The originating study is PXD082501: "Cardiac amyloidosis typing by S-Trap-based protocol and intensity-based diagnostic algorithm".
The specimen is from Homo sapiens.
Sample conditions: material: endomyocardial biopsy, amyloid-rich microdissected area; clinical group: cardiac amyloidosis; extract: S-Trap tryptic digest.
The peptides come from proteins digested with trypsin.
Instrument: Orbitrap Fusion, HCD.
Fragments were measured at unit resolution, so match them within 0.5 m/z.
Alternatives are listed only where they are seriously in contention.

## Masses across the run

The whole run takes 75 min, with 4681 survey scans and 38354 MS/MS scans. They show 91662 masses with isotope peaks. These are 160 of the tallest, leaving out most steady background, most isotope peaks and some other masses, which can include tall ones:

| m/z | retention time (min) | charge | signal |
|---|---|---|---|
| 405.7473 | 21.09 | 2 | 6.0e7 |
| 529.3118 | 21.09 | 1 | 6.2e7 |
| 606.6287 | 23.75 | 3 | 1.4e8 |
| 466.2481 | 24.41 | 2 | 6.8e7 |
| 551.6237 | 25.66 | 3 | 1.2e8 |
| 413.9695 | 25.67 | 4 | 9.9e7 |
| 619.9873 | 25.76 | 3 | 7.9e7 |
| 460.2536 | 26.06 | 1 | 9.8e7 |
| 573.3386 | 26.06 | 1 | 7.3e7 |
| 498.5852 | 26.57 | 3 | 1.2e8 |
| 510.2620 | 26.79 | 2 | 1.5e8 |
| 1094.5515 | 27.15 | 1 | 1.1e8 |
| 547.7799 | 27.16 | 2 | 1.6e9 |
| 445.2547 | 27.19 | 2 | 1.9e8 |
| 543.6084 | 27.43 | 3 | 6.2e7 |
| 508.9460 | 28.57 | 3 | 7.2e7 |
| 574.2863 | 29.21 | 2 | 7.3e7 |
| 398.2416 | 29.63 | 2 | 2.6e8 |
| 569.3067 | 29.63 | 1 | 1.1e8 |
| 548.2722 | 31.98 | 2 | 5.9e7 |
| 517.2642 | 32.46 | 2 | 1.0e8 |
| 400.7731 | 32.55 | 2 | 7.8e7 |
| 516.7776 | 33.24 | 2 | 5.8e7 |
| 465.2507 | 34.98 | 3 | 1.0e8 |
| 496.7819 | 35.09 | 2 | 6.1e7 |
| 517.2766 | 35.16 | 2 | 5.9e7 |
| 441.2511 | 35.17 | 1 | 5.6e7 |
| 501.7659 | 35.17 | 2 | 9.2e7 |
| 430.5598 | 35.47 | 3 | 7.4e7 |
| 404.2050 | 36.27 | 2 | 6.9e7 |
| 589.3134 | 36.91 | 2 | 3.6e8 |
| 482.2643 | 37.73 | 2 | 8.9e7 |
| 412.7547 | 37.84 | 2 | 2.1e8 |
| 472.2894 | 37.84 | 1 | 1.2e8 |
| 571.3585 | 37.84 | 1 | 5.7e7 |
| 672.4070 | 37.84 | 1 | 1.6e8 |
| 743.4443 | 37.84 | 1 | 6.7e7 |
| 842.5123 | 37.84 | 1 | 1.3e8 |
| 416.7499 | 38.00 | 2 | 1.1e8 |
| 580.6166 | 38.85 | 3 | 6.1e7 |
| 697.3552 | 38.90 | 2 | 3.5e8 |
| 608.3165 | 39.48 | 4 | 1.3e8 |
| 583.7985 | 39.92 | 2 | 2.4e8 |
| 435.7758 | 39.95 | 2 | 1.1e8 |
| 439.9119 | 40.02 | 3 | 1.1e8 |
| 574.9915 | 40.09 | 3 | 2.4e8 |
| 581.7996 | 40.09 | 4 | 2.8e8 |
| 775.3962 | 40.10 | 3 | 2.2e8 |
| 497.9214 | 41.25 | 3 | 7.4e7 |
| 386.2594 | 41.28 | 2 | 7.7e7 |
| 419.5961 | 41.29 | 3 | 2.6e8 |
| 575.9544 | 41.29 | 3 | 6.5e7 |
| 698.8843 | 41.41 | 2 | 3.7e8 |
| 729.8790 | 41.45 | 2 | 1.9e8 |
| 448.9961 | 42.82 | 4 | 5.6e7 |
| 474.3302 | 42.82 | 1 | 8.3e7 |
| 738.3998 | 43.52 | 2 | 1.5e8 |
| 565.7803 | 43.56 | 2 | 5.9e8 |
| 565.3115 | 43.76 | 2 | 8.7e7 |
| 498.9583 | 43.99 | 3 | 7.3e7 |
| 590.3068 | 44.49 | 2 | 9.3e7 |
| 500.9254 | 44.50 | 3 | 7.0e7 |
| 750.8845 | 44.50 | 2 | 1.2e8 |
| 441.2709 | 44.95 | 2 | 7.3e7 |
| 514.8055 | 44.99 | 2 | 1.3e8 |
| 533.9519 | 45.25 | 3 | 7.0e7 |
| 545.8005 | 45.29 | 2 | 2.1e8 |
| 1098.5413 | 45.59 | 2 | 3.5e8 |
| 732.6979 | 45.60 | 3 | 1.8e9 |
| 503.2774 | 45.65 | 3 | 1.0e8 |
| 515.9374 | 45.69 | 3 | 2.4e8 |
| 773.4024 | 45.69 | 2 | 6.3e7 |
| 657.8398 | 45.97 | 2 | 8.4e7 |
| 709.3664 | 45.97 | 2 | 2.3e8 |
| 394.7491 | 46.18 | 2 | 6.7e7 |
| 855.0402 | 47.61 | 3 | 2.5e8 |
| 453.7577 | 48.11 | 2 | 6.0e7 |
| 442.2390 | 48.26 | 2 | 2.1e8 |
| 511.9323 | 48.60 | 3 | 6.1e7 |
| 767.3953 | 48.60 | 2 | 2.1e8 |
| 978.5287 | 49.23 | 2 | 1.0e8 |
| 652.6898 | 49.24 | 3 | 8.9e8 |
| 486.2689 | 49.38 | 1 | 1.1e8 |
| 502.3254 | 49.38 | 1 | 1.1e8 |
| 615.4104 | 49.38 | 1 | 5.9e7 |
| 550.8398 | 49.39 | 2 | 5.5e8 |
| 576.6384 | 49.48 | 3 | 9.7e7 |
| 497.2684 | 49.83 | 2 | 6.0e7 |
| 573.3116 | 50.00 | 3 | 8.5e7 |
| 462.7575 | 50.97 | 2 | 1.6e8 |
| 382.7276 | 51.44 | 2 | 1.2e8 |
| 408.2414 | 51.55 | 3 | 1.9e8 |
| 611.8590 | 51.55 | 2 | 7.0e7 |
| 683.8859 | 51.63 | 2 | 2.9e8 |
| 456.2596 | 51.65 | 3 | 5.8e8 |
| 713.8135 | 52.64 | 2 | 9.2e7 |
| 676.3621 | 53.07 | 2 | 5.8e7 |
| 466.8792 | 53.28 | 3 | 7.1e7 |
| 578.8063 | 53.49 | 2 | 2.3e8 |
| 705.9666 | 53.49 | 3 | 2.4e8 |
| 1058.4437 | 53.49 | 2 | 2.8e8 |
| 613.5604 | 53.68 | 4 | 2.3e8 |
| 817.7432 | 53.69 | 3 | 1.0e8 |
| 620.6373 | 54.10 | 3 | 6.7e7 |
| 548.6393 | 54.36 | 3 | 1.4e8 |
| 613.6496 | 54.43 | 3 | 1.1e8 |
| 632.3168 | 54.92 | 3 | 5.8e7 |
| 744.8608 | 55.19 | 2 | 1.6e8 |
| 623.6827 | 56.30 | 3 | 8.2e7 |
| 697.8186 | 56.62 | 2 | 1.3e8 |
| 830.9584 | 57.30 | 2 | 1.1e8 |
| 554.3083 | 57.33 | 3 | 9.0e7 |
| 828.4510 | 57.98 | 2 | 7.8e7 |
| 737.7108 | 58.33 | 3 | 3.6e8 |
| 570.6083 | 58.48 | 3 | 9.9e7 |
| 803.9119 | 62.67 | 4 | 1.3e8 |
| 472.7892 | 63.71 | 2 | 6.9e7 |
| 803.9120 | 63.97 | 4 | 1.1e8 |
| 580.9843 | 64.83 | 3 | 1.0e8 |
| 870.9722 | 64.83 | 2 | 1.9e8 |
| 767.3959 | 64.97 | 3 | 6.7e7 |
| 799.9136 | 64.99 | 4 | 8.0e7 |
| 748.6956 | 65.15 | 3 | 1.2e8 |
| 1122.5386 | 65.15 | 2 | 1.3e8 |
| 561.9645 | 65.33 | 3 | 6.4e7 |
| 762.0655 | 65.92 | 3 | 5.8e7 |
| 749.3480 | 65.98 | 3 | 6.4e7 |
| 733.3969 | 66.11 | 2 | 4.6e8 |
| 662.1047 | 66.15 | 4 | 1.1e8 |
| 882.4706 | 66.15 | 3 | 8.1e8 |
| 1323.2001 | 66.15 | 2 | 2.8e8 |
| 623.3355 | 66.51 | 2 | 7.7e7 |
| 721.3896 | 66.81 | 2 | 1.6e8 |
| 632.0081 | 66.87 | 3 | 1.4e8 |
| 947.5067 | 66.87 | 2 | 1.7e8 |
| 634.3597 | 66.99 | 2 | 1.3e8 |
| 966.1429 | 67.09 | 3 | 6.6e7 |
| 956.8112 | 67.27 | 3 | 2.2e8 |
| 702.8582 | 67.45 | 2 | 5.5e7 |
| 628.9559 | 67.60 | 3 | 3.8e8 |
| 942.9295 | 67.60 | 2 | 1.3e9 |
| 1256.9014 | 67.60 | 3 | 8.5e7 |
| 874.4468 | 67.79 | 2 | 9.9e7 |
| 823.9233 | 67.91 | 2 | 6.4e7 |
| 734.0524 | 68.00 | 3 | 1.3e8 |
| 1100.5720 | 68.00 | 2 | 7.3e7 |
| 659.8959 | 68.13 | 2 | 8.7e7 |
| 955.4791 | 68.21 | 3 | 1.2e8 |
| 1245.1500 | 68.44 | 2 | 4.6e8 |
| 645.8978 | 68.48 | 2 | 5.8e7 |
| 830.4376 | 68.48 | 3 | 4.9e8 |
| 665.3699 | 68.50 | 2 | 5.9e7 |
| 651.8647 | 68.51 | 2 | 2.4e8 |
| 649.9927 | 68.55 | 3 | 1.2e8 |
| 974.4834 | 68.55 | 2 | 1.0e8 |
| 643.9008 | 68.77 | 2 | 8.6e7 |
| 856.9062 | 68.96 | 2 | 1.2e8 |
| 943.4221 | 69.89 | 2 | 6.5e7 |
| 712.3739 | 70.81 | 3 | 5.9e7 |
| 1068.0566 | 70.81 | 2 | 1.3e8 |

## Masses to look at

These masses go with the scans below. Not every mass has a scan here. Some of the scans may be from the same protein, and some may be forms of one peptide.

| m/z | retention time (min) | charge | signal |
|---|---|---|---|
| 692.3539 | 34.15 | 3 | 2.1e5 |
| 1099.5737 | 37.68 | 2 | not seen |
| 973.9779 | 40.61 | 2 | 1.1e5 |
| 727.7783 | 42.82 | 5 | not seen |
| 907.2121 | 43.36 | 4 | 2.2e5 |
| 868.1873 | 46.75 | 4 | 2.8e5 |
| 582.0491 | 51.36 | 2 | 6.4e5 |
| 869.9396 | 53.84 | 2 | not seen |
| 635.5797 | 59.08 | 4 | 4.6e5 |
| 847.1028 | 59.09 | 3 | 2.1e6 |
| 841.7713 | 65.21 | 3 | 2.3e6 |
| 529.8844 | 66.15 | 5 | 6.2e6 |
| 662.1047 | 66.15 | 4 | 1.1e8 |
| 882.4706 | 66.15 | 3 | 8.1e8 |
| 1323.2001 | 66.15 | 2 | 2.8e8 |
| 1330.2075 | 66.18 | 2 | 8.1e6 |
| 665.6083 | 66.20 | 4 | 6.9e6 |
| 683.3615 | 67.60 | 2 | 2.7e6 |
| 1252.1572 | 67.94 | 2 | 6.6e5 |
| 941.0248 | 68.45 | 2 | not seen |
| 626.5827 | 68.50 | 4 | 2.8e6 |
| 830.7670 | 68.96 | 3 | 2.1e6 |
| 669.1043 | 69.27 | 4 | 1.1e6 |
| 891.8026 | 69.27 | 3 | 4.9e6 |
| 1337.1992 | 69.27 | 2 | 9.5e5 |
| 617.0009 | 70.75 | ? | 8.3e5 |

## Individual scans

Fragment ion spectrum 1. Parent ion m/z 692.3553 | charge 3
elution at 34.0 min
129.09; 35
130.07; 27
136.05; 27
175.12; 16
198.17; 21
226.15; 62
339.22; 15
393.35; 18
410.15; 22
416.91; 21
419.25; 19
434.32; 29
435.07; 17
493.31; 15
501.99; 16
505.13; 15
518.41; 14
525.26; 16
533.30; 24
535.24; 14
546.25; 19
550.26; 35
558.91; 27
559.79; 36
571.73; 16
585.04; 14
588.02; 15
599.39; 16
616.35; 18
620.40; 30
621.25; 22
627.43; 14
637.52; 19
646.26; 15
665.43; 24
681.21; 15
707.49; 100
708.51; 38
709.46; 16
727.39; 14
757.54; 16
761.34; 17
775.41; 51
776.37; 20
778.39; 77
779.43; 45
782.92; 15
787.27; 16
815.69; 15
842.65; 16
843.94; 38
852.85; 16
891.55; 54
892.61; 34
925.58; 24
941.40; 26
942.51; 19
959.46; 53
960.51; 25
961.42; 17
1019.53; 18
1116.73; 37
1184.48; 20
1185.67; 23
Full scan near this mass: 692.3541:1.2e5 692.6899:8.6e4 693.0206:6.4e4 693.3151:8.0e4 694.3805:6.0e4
Peptide: KTSNSQEPSPQLASSVASTR, near certain
Protein: Isoform 6 of PDZ and LIM domain protein 5 (PDLIM5, Q96HC4-6)
Fragment assignments: {"y1": 175.12, "y4": 434.32, "y5": 533.30, "y6": 620.40, "y7": 707.49, "y8": 778.39, "y9": 891.55, "y10": 1019.53, "y11": 1116.73, "y11^2": 558.91, "b5": 518.41, "b6": 646.26, "b7": 775.41, "b9": 959.46, "b11": 1184.48, "y12-18": 1185.67, "y7 iso1": 708.51, "b7 iso1": 776.37, "y9 iso1": 892.61, "b9 iso1": 960.51}

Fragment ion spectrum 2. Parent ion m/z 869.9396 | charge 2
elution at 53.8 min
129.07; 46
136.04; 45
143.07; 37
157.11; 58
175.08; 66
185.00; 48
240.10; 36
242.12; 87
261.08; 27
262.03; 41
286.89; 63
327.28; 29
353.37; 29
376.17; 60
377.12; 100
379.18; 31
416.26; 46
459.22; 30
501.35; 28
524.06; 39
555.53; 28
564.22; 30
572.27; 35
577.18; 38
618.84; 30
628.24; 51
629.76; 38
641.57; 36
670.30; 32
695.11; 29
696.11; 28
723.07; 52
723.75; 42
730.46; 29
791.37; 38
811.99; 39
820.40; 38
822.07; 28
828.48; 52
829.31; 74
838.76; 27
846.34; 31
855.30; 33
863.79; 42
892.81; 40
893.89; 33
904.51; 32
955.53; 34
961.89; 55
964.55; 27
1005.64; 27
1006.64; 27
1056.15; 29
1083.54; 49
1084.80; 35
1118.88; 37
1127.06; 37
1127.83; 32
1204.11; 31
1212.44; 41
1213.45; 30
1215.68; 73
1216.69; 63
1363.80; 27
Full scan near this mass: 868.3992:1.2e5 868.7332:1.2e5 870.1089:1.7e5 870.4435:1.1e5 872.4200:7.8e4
Peptide: DFNM(+15.99)PLTISSLKDGGK, near certain
Protein: Isoform 6 of PDZ and LIM domain protein 5 (PDLIM5, Q96HC4-6) (or a close relative)
Fragment assignments: {"y3": 261.08, "y4": 376.17, "y8": 791.37, "y9": 904.51, "y10": 1005.64, "y11": 1118.88, "y12": 1215.68, "b3": 377.12, "b4": 524.06, "b12": 1363.80, "y1-18": 129.07, "y12 iso1": 1216.69}

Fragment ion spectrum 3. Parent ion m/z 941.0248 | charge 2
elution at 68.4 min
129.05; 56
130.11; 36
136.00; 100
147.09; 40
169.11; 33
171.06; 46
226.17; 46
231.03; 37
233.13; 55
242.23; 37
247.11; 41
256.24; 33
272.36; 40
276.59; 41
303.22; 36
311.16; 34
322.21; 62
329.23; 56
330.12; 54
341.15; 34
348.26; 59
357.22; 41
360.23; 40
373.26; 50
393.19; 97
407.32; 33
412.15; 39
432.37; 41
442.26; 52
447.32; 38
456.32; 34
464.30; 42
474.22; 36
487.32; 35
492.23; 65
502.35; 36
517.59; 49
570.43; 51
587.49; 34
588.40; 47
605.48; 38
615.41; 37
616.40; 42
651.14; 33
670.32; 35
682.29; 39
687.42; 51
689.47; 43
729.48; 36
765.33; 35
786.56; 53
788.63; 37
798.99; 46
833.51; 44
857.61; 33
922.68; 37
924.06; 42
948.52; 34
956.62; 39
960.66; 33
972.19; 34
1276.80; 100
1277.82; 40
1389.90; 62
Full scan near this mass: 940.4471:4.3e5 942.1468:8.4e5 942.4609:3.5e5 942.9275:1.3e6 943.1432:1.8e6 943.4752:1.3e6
Peptide: YSAAVLSSAAATVSAVIATK, very likely
Protein: Isoform 6 of PDZ and LIM domain protein 5 (PDLIM5, Q96HC4-6)
Fragment assignments: {"y1": 147.09, "y4": 432.37, "y7": 689.47, "y8": 788.63, "y10": 960.66, "y14": 1276.80, "y15": 1389.90, "b3": 322.21, "b4": 393.19, "b5": 492.23, "b6": 605.48, "b2-18": 233.13, "y14 iso1": 1277.82}

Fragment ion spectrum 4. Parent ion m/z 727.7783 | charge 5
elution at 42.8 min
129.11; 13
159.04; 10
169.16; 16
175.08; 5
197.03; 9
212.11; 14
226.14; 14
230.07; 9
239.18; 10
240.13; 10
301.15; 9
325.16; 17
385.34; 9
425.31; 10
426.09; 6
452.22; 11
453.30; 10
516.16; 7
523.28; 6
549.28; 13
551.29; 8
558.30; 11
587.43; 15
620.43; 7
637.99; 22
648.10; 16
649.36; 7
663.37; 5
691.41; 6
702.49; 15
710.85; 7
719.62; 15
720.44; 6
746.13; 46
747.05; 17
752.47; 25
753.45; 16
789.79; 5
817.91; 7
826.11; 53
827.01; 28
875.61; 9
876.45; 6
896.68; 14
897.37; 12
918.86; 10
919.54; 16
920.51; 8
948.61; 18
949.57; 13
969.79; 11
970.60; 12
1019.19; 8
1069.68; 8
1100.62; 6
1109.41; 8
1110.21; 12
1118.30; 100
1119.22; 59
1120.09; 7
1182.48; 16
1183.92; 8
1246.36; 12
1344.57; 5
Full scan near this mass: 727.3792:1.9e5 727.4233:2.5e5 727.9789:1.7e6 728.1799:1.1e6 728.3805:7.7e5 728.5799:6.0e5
Peptide: ASAAPKPEPVPVQKPTVTSVC(+57.02)SETSQELAEGQRR, near certain
Protein: Isoform 6 of PDZ and LIM domain protein 5 (PDLIM5, Q96HC4-6) (or a close relative)
Fragment assignments: {"y1": 175.08, "y4": 516.16, "y10^2": 587.43, "y11^2": 637.99, "y12^2": 702.49, "y14^2": 826.11, "y15^2": 875.61, "y16^2": 918.86, "y17^2": 969.79, "y18^2": 1019.19, "y20^2": 1118.30, "y21^2": 1182.48, "y22^2": 1246.36, "y24^2": 1344.57, "y24^3": 896.68, "b2": 159.04, "b3": 230.07, "b4": 301.15, "b8": 752.47, "b9^2": 425.31, "b10": 948.61, "b11^2": 523.28, "b3-18": 212.11, "y13^2 or y20^3": 746.13, "b8 iso1": 753.45, "b10 iso1": 949.57}

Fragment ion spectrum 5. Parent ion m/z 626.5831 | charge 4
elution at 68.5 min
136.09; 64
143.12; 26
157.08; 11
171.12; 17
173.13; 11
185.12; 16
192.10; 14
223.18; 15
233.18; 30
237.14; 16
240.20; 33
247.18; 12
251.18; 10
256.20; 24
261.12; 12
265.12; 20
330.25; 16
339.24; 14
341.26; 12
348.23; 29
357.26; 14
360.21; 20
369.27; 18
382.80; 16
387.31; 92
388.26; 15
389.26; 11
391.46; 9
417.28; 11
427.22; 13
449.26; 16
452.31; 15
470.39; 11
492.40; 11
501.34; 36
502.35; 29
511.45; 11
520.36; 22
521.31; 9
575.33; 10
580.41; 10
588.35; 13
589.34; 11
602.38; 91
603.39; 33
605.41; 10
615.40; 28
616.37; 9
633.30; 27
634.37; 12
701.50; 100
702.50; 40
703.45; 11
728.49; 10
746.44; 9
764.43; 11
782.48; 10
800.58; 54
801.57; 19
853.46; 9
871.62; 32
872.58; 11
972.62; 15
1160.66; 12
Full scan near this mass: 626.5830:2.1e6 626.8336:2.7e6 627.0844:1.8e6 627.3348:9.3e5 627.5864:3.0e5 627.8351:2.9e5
Peptide: YTIAALLSPYSYSTTAVVTNPK(+14.02)E, likely; or YTIAALLSPYSYSTTAVVTNPKE(+14.02), long shot
The fragments leave the site open.
Protein: Transthyretin (TTR, P02766)
Fragment assignments (first sequence): {"y3": 387.31, "y4": 501.34, "y4^2": 251.18, "y5": 602.38, "y6": 701.50, "y7": 800.58, "y8": 871.62, "y9": 972.62, "y11": 1160.66, "b2": 265.12, "b4": 449.26, "b5": 520.36, "b7": 746.44, "y3-18": 369.27, "y7-18": 782.48, "b2-18": 247.18, "b6-18": 615.40, "b7-18": 728.49, "a2": 237.14, "a5": 492.40, "a6": 605.41, "imm Y": 136.09, "y3 iso1": 388.26, "b5 iso1": 521.31, "y5 iso1": 603.39, "b6-18 iso1": 616.37, "y6 iso1": 702.50, "y7 iso1": 801.57, "y8 iso1": 872.58}

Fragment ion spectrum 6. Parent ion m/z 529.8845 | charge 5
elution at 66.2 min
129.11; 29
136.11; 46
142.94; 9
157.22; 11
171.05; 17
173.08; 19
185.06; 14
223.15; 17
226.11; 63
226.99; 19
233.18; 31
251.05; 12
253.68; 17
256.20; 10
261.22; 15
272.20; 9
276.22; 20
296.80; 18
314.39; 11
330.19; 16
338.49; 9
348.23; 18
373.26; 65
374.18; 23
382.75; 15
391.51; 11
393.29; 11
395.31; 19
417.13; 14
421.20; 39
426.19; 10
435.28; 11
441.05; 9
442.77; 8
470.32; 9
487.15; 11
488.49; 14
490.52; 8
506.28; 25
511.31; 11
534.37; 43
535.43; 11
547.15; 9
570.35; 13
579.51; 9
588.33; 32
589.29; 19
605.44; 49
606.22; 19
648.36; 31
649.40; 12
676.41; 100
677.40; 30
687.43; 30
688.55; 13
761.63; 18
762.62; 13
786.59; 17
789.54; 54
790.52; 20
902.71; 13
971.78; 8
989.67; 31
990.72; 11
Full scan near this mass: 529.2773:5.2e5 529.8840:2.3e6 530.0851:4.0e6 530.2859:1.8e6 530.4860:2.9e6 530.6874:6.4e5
Peptide: RYTIAALLSPYSYSTTAVVTNPKE, near certain
Protein: Transthyretin (TTR, P02766)
Fragment assignments: {"y2": 276.22, "y3": 373.26, "y5": 588.33, "y6": 687.43, "y7": 786.59, "b3": 421.20, "b4": 534.37, "b5": 605.44, "b6": 676.41, "b7": 789.54, "b7^2": 395.31, "b8": 902.71, "b9": 989.67, "y4-17": 470.32, "y5-18": 570.35, "a1": 129.11, "a3": 393.29, "imm Y": 136.11, "y3 iso1": 374.18, "b4 iso1": 535.43, "b6 iso1": 677.40, "y6 iso1": 688.55, "b7 iso1": 790.52, "b9 iso1": 990.72}

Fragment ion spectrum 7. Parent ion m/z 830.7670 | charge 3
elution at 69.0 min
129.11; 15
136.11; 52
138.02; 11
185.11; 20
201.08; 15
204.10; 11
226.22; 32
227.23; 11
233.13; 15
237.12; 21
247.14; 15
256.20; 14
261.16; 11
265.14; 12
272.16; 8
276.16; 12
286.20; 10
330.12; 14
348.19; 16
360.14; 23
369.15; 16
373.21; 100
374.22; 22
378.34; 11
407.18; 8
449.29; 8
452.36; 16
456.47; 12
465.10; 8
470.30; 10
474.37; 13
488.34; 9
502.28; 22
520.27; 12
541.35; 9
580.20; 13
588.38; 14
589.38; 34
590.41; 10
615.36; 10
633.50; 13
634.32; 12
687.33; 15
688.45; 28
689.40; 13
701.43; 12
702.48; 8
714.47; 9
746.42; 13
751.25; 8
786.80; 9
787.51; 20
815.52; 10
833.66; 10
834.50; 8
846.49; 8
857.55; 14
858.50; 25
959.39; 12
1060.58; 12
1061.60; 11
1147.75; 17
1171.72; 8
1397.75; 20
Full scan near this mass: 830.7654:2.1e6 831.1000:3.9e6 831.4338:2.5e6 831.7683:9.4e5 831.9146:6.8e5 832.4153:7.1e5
Peptide: YTIAALLSPYSYSTTAVVTN(+0.98)PKE, near certain
Protein: Transthyretin (TTR, P02766)
Fragment assignments: {"y2": 276.16, "y3": 373.21, "y4": 488.34, "y5": 589.38, "y6": 688.45, "y7": 787.51, "y8": 858.50, "y10": 1060.58, "y11": 1147.75, "y13": 1397.75, "b2": 265.14, "b3": 378.34, "b4": 449.29, "b5": 520.27, "b6": 633.50, "b7": 746.42, "b8": 833.66, "b22^2": 1171.72, "y4-18": 470.30, "b2-18": 247.14, "b5-18": 502.28, "b6-18": 615.36, "b8-18": 815.52, "a2": 237.12, "imm Y": 136.11, "y3 iso1": 374.22, "y5 iso1": 590.41, "y6 iso1": 689.40}

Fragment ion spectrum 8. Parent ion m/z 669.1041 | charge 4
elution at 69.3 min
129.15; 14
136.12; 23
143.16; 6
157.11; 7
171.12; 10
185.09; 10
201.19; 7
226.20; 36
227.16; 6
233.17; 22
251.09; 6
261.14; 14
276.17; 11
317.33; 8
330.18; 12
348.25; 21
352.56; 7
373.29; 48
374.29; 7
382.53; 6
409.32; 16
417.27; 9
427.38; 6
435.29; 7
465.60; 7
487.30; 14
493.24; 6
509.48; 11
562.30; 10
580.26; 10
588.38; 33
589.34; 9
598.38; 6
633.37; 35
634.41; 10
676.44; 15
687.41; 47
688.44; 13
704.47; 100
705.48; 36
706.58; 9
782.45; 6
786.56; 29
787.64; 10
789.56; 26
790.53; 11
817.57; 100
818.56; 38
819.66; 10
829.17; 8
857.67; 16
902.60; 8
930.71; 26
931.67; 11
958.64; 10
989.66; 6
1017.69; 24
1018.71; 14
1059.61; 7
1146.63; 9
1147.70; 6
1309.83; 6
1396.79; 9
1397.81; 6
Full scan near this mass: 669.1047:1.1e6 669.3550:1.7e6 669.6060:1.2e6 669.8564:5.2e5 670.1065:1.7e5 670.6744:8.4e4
Against scan 6, the neutral mass is about 28.00 Da heavier. The peaks in common include scan 6's y2, y3, y5, y6 and y7. Moved by the same mass, divided by the ion's charge: scan 6's b4 to 562.30, b5 to 633.37, b6 to 704.47, b7 to 817.57, b7^2 to 409.32.
Peptide: (+27.99)-RYTIAALLSPYSYSTTAVVTNPKE, likely
Protein: Transthyretin (TTR, P02766), if the peptide is right
Fragment assignments: {"y2": 276.17, "y3": 373.29, "y4": 487.30, "y5": 588.38, "y6": 687.41, "y7": 786.56, "y8": 857.67, "y9": 958.64, "y10": 1059.61, "y11": 1146.63, "y12": 1309.83, "y13": 1396.79, "y15^2": 829.17, "b1": 185.09, "b2": 348.25, "b4": 562.30, "b5": 633.37, "b5^2": 317.33, "b6": 704.47, "b7": 817.57, "b7^2": 409.32, "b8": 930.71, "b9": 1017.69, "b9^2": 509.48, "b2-18": 330.18, "a1": 157.11, "a6": 676.44, "a7": 789.56, "a8": 902.60, "a9": 989.66, "imm Y": 136.12, "y3 iso1": 374.29, "y5 iso1": 589.34, "b5 iso1": 634.41, "y6 iso1": 688.44, "b6 iso1": 705.48, "y7 iso1": 787.64, "b7 iso1": 818.56, "b8 iso1": 931.67, "b9 iso1": 1018.71, "y11 iso1": 1147.70, "y13 iso1": 1397.81}

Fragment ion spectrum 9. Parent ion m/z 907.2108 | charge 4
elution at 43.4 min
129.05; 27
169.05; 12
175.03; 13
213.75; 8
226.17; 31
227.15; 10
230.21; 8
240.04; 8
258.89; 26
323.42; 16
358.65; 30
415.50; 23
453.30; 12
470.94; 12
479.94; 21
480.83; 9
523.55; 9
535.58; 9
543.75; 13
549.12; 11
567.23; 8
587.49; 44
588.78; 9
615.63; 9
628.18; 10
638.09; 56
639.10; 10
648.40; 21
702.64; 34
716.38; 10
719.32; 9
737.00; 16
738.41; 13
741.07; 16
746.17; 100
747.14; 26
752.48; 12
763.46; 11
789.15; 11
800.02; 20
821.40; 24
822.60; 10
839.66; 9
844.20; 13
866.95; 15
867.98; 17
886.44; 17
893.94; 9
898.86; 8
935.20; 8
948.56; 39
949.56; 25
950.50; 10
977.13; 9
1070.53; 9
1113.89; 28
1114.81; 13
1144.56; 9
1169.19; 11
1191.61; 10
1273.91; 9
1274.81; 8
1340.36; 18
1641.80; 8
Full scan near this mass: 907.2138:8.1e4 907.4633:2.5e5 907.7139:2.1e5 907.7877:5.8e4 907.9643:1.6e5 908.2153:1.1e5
Compared with scan 4, this peptide measures about 9.04 Da lighter. Recurring here: that scan's b3, b8, b10, b11^2, y1, y10^2, y11^2 and y12^2. Shifted by that mass, divided by the ion's charge: scan 4's y20^2 to 1113.89.
Peptide: ASAAPKPEPVPVQKPTVTSVC(+47.98)SETSQELAEGQRR, very likely
Protein: Isoform 6 of PDZ and LIM domain protein 5 (PDLIM5, Q96HC4-6) (or a close relative)
Fragment assignments: {"y1": 175.03, "y4^2": 258.89, "y5^2": 323.42, "y6": 716.38, "y6^2": 358.65, "y7^2": 415.50, "y8^2": 479.94, "y9^2": 543.75, "y10^2": 587.49, "y11^2": 638.09, "y12^2": 702.64, "y13^2": 746.17, "y14": 1641.80, "y20^2": 1113.89, "b3": 230.21, "b8": 752.48, "b10": 948.56, "b11^2": 523.55, "b12": 1144.56, "b16^2": 800.02, "y14^2 or a9": 821.40, "b10 iso1": 949.56}

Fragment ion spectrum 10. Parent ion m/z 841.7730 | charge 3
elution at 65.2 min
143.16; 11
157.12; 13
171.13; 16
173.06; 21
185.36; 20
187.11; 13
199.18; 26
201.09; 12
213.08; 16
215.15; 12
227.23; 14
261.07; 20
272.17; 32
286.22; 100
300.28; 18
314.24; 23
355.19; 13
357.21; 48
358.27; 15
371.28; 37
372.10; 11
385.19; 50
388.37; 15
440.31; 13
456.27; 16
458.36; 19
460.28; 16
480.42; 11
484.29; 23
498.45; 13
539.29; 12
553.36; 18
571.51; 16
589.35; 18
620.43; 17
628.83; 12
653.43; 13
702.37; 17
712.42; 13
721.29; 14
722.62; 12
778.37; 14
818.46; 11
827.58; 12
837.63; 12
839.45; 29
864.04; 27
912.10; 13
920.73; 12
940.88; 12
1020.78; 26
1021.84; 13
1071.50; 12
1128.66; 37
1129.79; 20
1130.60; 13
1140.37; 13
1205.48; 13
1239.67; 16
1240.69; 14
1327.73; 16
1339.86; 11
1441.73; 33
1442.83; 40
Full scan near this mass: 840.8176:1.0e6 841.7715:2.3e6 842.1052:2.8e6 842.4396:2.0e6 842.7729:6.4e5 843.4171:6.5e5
Peptide: IGDVVLSIDGINAQGMTHLEAQNK, near certain
Protein: Isoform 6 of PDZ and LIM domain protein 5 (PDLIM5, Q96HC4-6) (or a close relative)
Fragment assignments: {"y2": 261.07, "y4": 460.28, "y5": 589.35, "y6": 702.37, "y7": 839.45, "y9": 1071.50, "y10": 1128.66, "y11^2": 628.83, "y12": 1327.73, "y13": 1441.73, "y13^2": 721.29, "y14^2": 778.37, "y16^2": 864.04, "y17^2": 920.73, "y19^2": 1020.78, "b2": 171.13, "b3": 286.22, "b4": 385.19, "b5": 484.29, "y3-18": 371.28, "a2": 143.16, "a4": 357.21, "a5": 456.27, "y3-18 iso1": 372.10, "y10 iso1": 1129.79}

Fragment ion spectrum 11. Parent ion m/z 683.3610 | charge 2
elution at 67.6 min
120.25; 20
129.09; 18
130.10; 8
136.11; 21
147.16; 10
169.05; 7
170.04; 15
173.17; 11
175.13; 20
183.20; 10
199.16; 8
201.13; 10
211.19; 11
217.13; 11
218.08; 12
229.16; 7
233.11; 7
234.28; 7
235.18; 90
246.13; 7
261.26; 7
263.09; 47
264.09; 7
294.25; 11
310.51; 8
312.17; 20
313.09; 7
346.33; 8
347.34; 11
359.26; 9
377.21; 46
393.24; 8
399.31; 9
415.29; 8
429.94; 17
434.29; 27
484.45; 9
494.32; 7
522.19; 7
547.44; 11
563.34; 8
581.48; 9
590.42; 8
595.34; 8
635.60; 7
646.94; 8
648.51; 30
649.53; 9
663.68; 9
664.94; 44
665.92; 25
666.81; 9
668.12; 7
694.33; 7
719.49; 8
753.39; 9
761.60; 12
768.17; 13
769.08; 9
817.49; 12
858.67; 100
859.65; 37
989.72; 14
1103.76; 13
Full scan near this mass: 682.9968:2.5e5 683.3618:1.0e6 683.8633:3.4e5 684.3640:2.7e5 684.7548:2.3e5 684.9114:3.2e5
Peptide: DFNMPLTISSLK, near certain
Protein: Isoform 6 of PDZ and LIM domain protein 5 (PDLIM5, Q96HC4-6) (or a close relative)
Fragment assignments: {"y1": 147.16, "y3": 347.34, "y4": 434.29, "y5": 547.44, "y6": 648.51, "y7": 761.60, "y8": 858.67, "y8^2": 429.94, "y9": 989.72, "y10": 1103.76, "b2": 263.09, "b3": 377.21, "b2-17": 246.13, "b3-18": 359.26, "a2": 235.18, "imm F": 120.25, "y6 iso1": 649.53, "y8 iso1": 859.65}

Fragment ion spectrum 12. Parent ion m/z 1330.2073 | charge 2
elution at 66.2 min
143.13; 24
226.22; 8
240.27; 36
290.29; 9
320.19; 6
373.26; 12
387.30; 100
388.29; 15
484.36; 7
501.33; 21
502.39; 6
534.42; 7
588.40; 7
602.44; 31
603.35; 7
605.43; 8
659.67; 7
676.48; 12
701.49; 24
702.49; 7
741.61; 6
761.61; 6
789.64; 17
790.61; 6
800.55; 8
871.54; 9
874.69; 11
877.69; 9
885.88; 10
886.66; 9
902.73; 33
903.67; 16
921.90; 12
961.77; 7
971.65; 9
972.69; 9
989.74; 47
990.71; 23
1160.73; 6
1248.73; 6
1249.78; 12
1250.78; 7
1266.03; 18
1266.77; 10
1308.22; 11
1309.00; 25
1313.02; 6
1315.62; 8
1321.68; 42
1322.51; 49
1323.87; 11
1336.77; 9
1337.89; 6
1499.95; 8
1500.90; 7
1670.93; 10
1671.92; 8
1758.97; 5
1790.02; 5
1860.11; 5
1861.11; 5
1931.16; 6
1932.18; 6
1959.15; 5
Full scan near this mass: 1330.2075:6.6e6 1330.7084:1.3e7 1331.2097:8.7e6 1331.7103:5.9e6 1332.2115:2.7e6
Relative to scan 6, the neutral mass is about 14.01 Da heavier. Recurring here: scan 6's b4, b5, b6, b7, b8 and b9. Shifted by that mass: that scan's y2 to 290.29, y3 to 387.30, y5 to 602.44, y6 to 701.49, y7 to 800.55.
Peptide: RYTIAALLSPYSYSTTAVVTNPK(+14.02)E, likely; or RYTIAALLSPYSYSTTAVVTNPKE(+14.02), long shot
The fragments leave the site open.
Protein: Transthyretin (TTR, P02766)
Fragment assignments (first sequence): {"y2": 290.29, "y3": 387.30, "y4": 501.33, "y5": 602.44, "y6": 701.49, "y7": 800.55, "y8": 871.54, "y11": 1160.73, "y12": 1323.87, "y15": 1670.93, "b2": 320.19, "b4": 534.42, "b5": 605.43, "b6": 676.48, "b7": 789.64, "b8": 902.73, "b9": 989.74, "b11": 1249.78, "b12": 1336.77, "b13": 1499.95, "b17": 1860.11, "b18": 1959.15, "y4-17": 484.36, "b5-17": 588.40, "b9-18": 971.65, "a7": 761.61, "a8": 874.69, "a9": 961.77, "a18": 1931.16, "y9 or b9-17": 972.69, "precursor-18^2": 1321.68, "y3 iso1": 388.29, "y4 iso1": 502.39, "y5 iso1": 603.35, "y6 iso1": 702.49, "b7 iso1": 790.61, "b8 iso1": 903.67, "b9 iso1": 990.71, "b11 iso1": 1250.78, "b12 iso1": 1337.89, "b13 iso1": 1500.90, "y15 iso1": 1671.92, "b17 iso1": 1861.11}

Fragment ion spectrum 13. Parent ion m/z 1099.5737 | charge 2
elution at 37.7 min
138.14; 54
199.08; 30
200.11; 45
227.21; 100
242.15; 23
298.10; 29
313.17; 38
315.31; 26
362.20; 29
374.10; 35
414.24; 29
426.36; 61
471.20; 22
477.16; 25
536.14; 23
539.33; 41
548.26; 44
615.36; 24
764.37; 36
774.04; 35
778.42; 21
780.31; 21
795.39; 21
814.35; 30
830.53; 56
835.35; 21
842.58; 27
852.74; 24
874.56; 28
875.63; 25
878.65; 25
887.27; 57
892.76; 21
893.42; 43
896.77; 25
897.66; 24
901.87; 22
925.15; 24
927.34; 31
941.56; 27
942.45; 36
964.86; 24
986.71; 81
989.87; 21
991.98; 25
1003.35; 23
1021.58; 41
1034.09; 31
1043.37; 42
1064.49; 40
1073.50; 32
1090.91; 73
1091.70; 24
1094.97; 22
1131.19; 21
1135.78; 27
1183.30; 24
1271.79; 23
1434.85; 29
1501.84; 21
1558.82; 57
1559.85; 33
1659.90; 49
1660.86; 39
Peptide: ILAQITGTEHLKESEADNTK, near certain
Protein: Isoform 6 of PDZ and LIM domain protein 5 (PDLIM5, Q96HC4-6) (or a close relative)
Fragment assignments: {"y3": 362.20, "y4": 477.16, "y5": 548.26, "y7": 764.37, "y8": 893.42, "y9": 1021.58, "y11": 1271.79, "y13": 1501.84, "y14": 1558.82, "y15": 1659.90, "y15^2": 830.53, "y16^2": 887.27, "y18^2": 986.71, "y19^2": 1043.37, "b2": 227.21, "b3": 298.10, "b4": 426.36, "b5": 539.33, "b9": 927.34, "b10": 1064.49, "b13": 1434.85, "a2": 199.08, "b8-18 or y14^2": 780.31, "precursor-18^2": 1090.91, "y14 iso1": 1559.85, "y15 iso1": 1660.86}

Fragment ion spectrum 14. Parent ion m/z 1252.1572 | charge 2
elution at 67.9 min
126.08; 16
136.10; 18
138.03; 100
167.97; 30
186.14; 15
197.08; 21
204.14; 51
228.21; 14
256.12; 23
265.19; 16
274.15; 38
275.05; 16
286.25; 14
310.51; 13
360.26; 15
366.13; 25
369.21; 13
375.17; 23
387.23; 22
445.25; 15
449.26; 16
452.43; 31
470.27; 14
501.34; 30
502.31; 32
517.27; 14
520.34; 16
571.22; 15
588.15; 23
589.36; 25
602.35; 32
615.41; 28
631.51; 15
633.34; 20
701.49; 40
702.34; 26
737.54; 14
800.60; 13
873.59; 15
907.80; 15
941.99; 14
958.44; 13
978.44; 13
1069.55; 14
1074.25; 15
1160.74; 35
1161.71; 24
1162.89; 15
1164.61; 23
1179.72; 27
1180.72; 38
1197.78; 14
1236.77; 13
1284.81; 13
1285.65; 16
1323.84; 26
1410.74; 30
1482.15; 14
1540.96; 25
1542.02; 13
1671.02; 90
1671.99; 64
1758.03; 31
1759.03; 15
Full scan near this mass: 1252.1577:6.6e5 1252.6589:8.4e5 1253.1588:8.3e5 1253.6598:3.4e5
Compared with scan 7, this peptide measures about 13.02 Da heavier. Shared peaks include scan 7's b2, b4, b5 and b6. Shifted by that mass: that scan's y4 to 501.34, y5 to 602.35, y6 to 701.49, y7 to 800.60, y11 to 1160.74.
Peptide: YTIAALLSPYSYSTTAVVTNPK(+14.02)E, likely; or YTIAALLSPYSYSTTAVVTNPKE(+14.02), long shot
The fragments leave the site open.
Protein: Transthyretin (TTR, P02766)
Fragment assignments (first sequence): {"y3": 387.23, "y4": 501.34, "y5": 602.35, "y6": 701.49, "y7": 800.60, "y11": 1160.74, "y12": 1323.84, "y13": 1410.74, "y15": 1671.02, "y16": 1758.03, "b2": 265.19, "b4": 449.26, "b5": 520.34, "b6": 633.34, "b11": 1180.72, "b3-18": 360.26, "b5-18": 502.31, "b6-18": 615.41, "y11 iso1": 1161.71, "y15 iso1": 1671.99, "y16 iso1": 1759.03}

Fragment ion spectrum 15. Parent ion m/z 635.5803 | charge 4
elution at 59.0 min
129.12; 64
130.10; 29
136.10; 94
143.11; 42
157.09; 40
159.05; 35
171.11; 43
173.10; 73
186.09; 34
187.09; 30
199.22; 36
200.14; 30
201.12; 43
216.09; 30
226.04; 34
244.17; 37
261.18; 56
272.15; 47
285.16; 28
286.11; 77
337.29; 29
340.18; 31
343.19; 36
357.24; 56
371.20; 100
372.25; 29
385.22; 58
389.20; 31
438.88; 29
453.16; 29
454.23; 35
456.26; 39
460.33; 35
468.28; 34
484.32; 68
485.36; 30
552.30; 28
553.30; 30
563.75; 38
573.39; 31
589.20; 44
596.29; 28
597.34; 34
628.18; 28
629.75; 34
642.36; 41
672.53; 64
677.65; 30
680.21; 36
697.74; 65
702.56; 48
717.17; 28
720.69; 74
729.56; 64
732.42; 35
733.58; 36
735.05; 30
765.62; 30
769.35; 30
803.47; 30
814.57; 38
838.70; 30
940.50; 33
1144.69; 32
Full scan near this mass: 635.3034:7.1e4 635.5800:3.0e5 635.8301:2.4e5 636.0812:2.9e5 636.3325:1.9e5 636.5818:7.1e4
Against scan 10, this peptide measures about 15.99 Da heavier. Shared peaks include scan 10's b2, b3, b4, b5, y2, y4 and y5. Moved by the same mass, divided by the ion's charge: scan 10's y10 to 1144.69, y13^2 to 729.56.
Peptide: IGDVVLSIDGINAQGM(+15.99)THLEAQNK, near certain
Protein: Isoform 6 of PDZ and LIM domain protein 5 (PDLIM5, Q96HC4-6) (or a close relative)
Fragment assignments: {"y2": 261.18, "y3": 389.20, "y4": 460.33, "y5": 589.20, "y8": 940.50, "y10": 1144.69, "y12^2": 672.53, "y13^2": 729.56, "y15^2": 814.57, "b2": 171.11, "b3": 286.11, "b4": 385.22, "b5": 484.32, "b6": 597.34, "y1-18": 129.12, "y3-18": 371.20, "a2": 143.11, "y3-18 iso1": 372.25}

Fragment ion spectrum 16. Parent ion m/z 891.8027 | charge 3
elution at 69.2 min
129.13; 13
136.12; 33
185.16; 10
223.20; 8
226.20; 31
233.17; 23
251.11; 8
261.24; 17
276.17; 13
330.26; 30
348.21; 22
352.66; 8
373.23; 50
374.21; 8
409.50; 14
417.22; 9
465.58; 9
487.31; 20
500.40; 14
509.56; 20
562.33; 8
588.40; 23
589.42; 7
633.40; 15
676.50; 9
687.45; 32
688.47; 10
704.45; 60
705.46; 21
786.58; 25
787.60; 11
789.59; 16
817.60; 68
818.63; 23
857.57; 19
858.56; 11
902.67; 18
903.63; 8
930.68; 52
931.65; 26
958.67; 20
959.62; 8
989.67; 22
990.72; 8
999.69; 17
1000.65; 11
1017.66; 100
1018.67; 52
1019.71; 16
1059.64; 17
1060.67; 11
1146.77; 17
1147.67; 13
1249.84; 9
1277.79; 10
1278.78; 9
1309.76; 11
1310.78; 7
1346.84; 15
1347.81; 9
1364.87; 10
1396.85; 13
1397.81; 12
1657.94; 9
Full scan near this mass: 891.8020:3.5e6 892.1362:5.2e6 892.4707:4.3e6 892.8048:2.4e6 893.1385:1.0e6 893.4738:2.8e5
Compared with scan 6, this peptide measures about 28.00 Da heavier. Shared peaks include that scan's y2, y3, y5, y6 and y7. Moved by the same mass, divided by the ion's charge: that scan's b4 to 562.33, b5 to 633.40, b6 to 704.45, b7 to 817.60, b7^2 to 409.50.
Peptide: (+27.99)-RYTIAALLSPYSYSTTAVVTNPKE, likely
Protein: Transthyretin (TTR, P02766), if the peptide is right
Fragment assignments: {"y2": 276.17, "y3": 373.23, "y4": 487.31, "y5": 588.40, "y6": 687.45, "y7": 786.58, "y8": 857.57, "y9": 958.67, "y10": 1059.64, "y11": 1146.77, "y12": 1309.76, "y13": 1396.85, "b1": 185.16, "b2": 348.21, "b4": 562.33, "b5": 633.40, "b6": 704.45, "b7": 817.60, "b7^2": 409.50, "b8": 930.68, "b9": 1017.66, "b9^2": 509.56, "b11": 1277.79, "b12": 1364.87, "b2-18": 330.26, "b9-18": 999.69, "b12-18": 1346.84, "a6": 676.50, "a7": 789.59, "a8": 902.67, "a9": 989.67, "imm Y": 136.12, "y3 iso1": 374.21, "y5 iso1": 589.42, "y6 iso1": 688.47, "b6 iso1": 705.46, "y7 iso1": 787.60, "b7 iso1": 818.63, "b8 iso1": 931.65, "y9 iso1": 959.62, "b9 iso1": 1018.67, "y10 iso1": 1060.67, "y11 iso1": 1147.67, "b11 iso1": 1278.78, "y12 iso1": 1310.78, "b12-18 iso1": 1347.81, "y13 iso1": 1397.81}

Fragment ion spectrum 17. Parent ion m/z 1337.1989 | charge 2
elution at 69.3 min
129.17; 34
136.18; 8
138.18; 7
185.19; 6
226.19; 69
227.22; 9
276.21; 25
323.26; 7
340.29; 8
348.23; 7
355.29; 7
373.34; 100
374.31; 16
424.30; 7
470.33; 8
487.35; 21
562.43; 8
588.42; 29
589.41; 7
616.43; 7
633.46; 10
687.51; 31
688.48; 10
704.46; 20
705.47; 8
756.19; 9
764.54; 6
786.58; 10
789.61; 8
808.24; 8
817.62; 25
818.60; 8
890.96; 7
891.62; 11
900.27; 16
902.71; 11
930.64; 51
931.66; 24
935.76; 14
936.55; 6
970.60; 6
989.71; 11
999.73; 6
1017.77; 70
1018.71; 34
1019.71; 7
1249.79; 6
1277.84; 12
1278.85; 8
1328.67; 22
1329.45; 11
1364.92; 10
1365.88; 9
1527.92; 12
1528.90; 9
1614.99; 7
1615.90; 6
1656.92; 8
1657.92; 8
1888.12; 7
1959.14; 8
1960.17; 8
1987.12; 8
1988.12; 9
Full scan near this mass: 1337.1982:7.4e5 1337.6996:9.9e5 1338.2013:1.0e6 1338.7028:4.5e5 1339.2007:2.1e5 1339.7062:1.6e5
Against scan 6, the neutral mass is about 28.00 Da heavier. Shared peaks include scan 6's y2, y3, y5, y6 and y7. Shifted by that mass: scan 6's b4 to 562.43, b5 to 633.46, b6 to 704.46, b7 to 817.62, b8 to 930.64.
Peptide: (+27.99)-RYTIAALLSPYSYSTTAVVTNPKE, likely
Protein: Transthyretin (TTR, P02766), if the peptide is right
Fragment assignments: {"y2": 276.21, "y3": 373.34, "y4": 487.35, "y5": 588.42, "y6": 687.51, "y7": 786.58, "y15": 1656.92, "b1": 185.19, "b2": 348.23, "b4": 562.43, "b5": 633.46, "b6": 704.46, "b7": 817.62, "b8": 930.64, "b9": 1017.77, "b11": 1277.84, "b12": 1364.92, "b13": 1527.92, "b13^2": 764.54, "b14": 1614.99, "b14^2": 808.24, "b17": 1888.12, "b18": 1987.12, "y3-18": 355.29, "y4-17": 470.33, "b5-17": 616.43, "b9-18": 999.73, "b16-18^2": 900.27, "b17-18^2": 935.76, "a7": 789.61, "a8": 902.71, "a9": 989.71, "a11": 1249.79, "a18": 1959.14, "imm Y": 136.18, "y3 iso1": 374.31, "y5 iso1": 589.41, "y6 iso1": 688.48, "b6 iso1": 705.47, "b7 iso1": 818.60, "b8 iso1": 931.66, "b9 iso1": 1018.71, "b11 iso1": 1278.85, "b12 iso1": 1365.88, "b13 iso1": 1528.90, "b14 iso1": 1615.90, "y15 iso1": 1657.92, "b18 iso1": 1988.12}

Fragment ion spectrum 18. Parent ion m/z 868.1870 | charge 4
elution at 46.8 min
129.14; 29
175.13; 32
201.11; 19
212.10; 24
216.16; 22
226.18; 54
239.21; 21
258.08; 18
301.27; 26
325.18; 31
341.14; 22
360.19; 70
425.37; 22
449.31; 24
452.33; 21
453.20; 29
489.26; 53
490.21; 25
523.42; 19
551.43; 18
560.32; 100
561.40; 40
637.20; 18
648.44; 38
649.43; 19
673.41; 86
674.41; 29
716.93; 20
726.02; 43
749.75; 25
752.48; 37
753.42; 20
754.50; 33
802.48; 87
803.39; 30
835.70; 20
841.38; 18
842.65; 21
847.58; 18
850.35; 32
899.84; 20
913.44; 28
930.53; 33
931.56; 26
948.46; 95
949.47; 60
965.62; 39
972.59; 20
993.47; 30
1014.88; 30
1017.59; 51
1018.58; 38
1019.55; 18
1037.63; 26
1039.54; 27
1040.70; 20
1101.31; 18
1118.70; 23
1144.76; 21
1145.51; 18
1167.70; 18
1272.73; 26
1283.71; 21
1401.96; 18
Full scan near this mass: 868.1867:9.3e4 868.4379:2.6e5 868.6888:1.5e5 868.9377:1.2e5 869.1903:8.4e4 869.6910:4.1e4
Peptide: unassigned

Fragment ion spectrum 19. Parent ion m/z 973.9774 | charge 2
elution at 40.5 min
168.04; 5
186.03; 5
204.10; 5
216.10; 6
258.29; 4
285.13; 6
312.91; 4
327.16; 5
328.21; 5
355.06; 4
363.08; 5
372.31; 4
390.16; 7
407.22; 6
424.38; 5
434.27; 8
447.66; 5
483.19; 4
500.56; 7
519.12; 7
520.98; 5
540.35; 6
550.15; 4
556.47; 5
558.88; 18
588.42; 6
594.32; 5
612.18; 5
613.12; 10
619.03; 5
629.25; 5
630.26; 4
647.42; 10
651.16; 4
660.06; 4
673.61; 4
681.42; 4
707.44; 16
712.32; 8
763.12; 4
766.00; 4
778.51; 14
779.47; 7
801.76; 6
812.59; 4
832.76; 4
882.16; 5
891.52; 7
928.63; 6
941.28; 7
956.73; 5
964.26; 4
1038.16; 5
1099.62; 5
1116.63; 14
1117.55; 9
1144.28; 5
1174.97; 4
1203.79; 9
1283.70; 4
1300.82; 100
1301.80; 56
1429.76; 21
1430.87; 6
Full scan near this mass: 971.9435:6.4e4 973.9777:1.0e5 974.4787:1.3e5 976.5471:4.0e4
Compared with scan 1, this peptide measures about 128.10 Da lighter. Recurring here: that scan's y4, y7, y8, y9, y11 and y11^2. Shifted by that mass: that scan's b5 to 390.16 (b4 here), b7 to 647.42 (b6 here).
Peptide: TSNSQEPSPQLASSVASTR, near certain
Protein: Isoform 6 of PDZ and LIM domain protein 5 (PDLIM5, Q96HC4-6)
Fragment assignments: {"y4": 434.27, "y7": 707.44, "y8": 778.51, "y9": 891.52, "y11": 1116.63, "y11^2": 558.88, "y12": 1203.79, "y13": 1300.82, "y14": 1429.76, "b4": 390.16, "b6": 647.42, "y2-18": 258.29, "y11-17": 1099.62, "y13-17": 1283.70, "b3-18": 285.13, "b4-18": 372.31, "b6-18": 629.25, "y11 iso1": 1117.55, "y13 iso1": 1301.80, "y14 iso1": 1430.87}

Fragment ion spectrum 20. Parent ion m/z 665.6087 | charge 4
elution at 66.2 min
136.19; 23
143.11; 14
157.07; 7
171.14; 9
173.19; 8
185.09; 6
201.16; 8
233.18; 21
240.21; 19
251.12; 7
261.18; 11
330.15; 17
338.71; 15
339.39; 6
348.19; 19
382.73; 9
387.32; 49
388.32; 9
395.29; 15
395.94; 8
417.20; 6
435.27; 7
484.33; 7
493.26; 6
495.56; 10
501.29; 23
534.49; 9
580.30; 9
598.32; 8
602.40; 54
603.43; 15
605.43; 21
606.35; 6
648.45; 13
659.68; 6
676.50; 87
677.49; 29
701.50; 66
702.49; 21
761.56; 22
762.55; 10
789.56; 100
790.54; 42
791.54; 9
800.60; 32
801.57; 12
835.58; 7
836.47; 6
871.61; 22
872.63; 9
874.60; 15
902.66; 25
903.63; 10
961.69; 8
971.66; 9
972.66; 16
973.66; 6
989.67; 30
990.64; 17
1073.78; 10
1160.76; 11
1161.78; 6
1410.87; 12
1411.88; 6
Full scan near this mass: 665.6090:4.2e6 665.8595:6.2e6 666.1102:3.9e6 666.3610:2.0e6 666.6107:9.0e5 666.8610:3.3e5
Against scan 6, this peptide measures about 14.02 Da heavier. Recurring here: that scan's b4, b5, b6, b7, b7^2, b8 and b9. Shifted by that mass: scan 6's y3 to 387.32, y5 to 602.40, y6 to 701.50, y7 to 800.60.
Peptide: RYTIAALLSPYSYSTTAVVTNPK(+14.02)E, likely; or RYTIAALLSPYSYSTTAVVTNPKE(+14.02), long shot
The fragments leave the site open.
Protein: Transthyretin (TTR, P02766)
Fragment assignments (first sequence): {"y3": 387.32, "y4": 501.29, "y4^2": 251.12, "y5": 602.40, "y6": 701.50, "y7": 800.60, "y8": 871.61, "y9": 972.66, "y10": 1073.78, "y11": 1160.76, "y13": 1410.87, "b4": 534.49, "b5": 605.43, "b6": 676.50, "b6^2": 338.71, "b7": 789.56, "b7^2": 395.29, "b8": 902.66, "b9": 989.67, "b9^2": 495.56, "y4-17": 484.33, "b15-18^2": 835.58, "a6": 648.45, "a7": 761.56, "a9": 961.69, "imm Y": 136.19, "y3 iso1": 388.32, "y5 iso1": 603.43, "b5 iso1": 606.35, "b6 iso1": 677.49, "y6 iso1": 702.49, "b7 iso1": 790.54, "y7 iso1": 801.57, "y8 iso1": 872.63, "b8 iso1": 903.63, "y9 iso1": 973.66, "b9 iso1": 990.64, "y13 iso1": 1411.88}

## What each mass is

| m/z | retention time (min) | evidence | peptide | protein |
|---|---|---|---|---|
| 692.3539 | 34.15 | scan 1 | KTSNSQEPSPQLASSVASTR | PDLIM5 |
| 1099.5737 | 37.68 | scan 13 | ILAQITGTEHLKESEADNTK | PDLIM5 (or a close relative) |
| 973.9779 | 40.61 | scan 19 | TSNSQEPSPQLASSVASTR | PDLIM5 |
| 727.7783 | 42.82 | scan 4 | ASAAPKPEPVPVQKPTVTSVC(+57.02)SETSQELAEGQRR | PDLIM5 (or a close relative) |
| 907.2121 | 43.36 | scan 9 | ASAAPKPEPVPVQKPTVTSVC(+47.98)SETSQELAEGQRR | PDLIM5 (or a close relative) |
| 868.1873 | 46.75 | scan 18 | unknown | - |
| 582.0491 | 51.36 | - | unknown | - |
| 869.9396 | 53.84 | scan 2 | DFNM(+15.99)PLTISSLKDGGK | PDLIM5 (or a close relative) |
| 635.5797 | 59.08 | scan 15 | IGDVVLSIDGINAQGM(+15.99)THLEAQNK | PDLIM5 (or a close relative) |
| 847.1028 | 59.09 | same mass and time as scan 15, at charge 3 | IGDVVLSIDGINAQGM(+15.99)THLEAQNK | PDLIM5 (or a close relative) |
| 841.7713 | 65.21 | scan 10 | IGDVVLSIDGINAQGMTHLEAQNK | PDLIM5 (or a close relative) |
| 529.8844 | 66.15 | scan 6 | RYTIAALLSPYSYSTTAVVTNPKE | TTR |
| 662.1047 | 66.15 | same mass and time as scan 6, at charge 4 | RYTIAALLSPYSYSTTAVVTNPKE | TTR |
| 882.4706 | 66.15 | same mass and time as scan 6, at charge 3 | RYTIAALLSPYSYSTTAVVTNPKE | TTR |
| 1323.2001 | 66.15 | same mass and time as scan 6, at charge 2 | RYTIAALLSPYSYSTTAVVTNPKE | TTR |
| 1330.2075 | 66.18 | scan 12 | RYTIAALLSPYSYSTTAVVTNPK(+14.02)E (site uncertain) | TTR |
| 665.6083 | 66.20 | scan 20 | RYTIAALLSPYSYSTTAVVTNPK(+14.02)E (site uncertain) | TTR |
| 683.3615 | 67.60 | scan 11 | DFNMPLTISSLK | PDLIM5 (or a close relative) |
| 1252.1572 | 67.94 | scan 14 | YTIAALLSPYSYSTTAVVTNPK(+14.02)E (site uncertain) | TTR |
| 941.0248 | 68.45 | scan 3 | YSAAVLSSAAATVSAVIATK | PDLIM5 |
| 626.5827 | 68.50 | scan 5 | YTIAALLSPYSYSTTAVVTNPK(+14.02)E (site uncertain) | TTR |
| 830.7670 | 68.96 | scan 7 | YTIAALLSPYSYSTTAVVTN(+0.98)PKE | TTR |
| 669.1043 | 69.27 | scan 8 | (+27.99)-RYTIAALLSPYSYSTTAVVTNPKE (uncertain) | TTR, if the peptide is right |
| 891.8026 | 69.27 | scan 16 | (+27.99)-RYTIAALLSPYSYSTTAVVTNPKE (uncertain) | TTR, if the peptide is right |
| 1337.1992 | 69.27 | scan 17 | (+27.99)-RYTIAALLSPYSYSTTAVVTNPKE (uncertain) | TTR, if the peptide is right |
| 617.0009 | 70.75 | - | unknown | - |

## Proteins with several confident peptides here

- Scans 1, 2, 3, 4, 9, 10, 11, 13, 15 and 19: 8 peptides of Isoform 6 of PDZ and LIM domain protein 5 (PDLIM5, Q96HC4-6). These scans cover residues 23-38, 46-69, 84-117, 182-201, 271-290 and 334-353 of its 625 residues. 5 of the peptides could also come from a close relative.
- Scans 5, 6, 7, 12, 14 and 20: 2 peptides of Transthyretin (TTR, P02766). These scans cover residues 124-147 of its 147 residues. Scans 8, 16 and 17 may belong here too.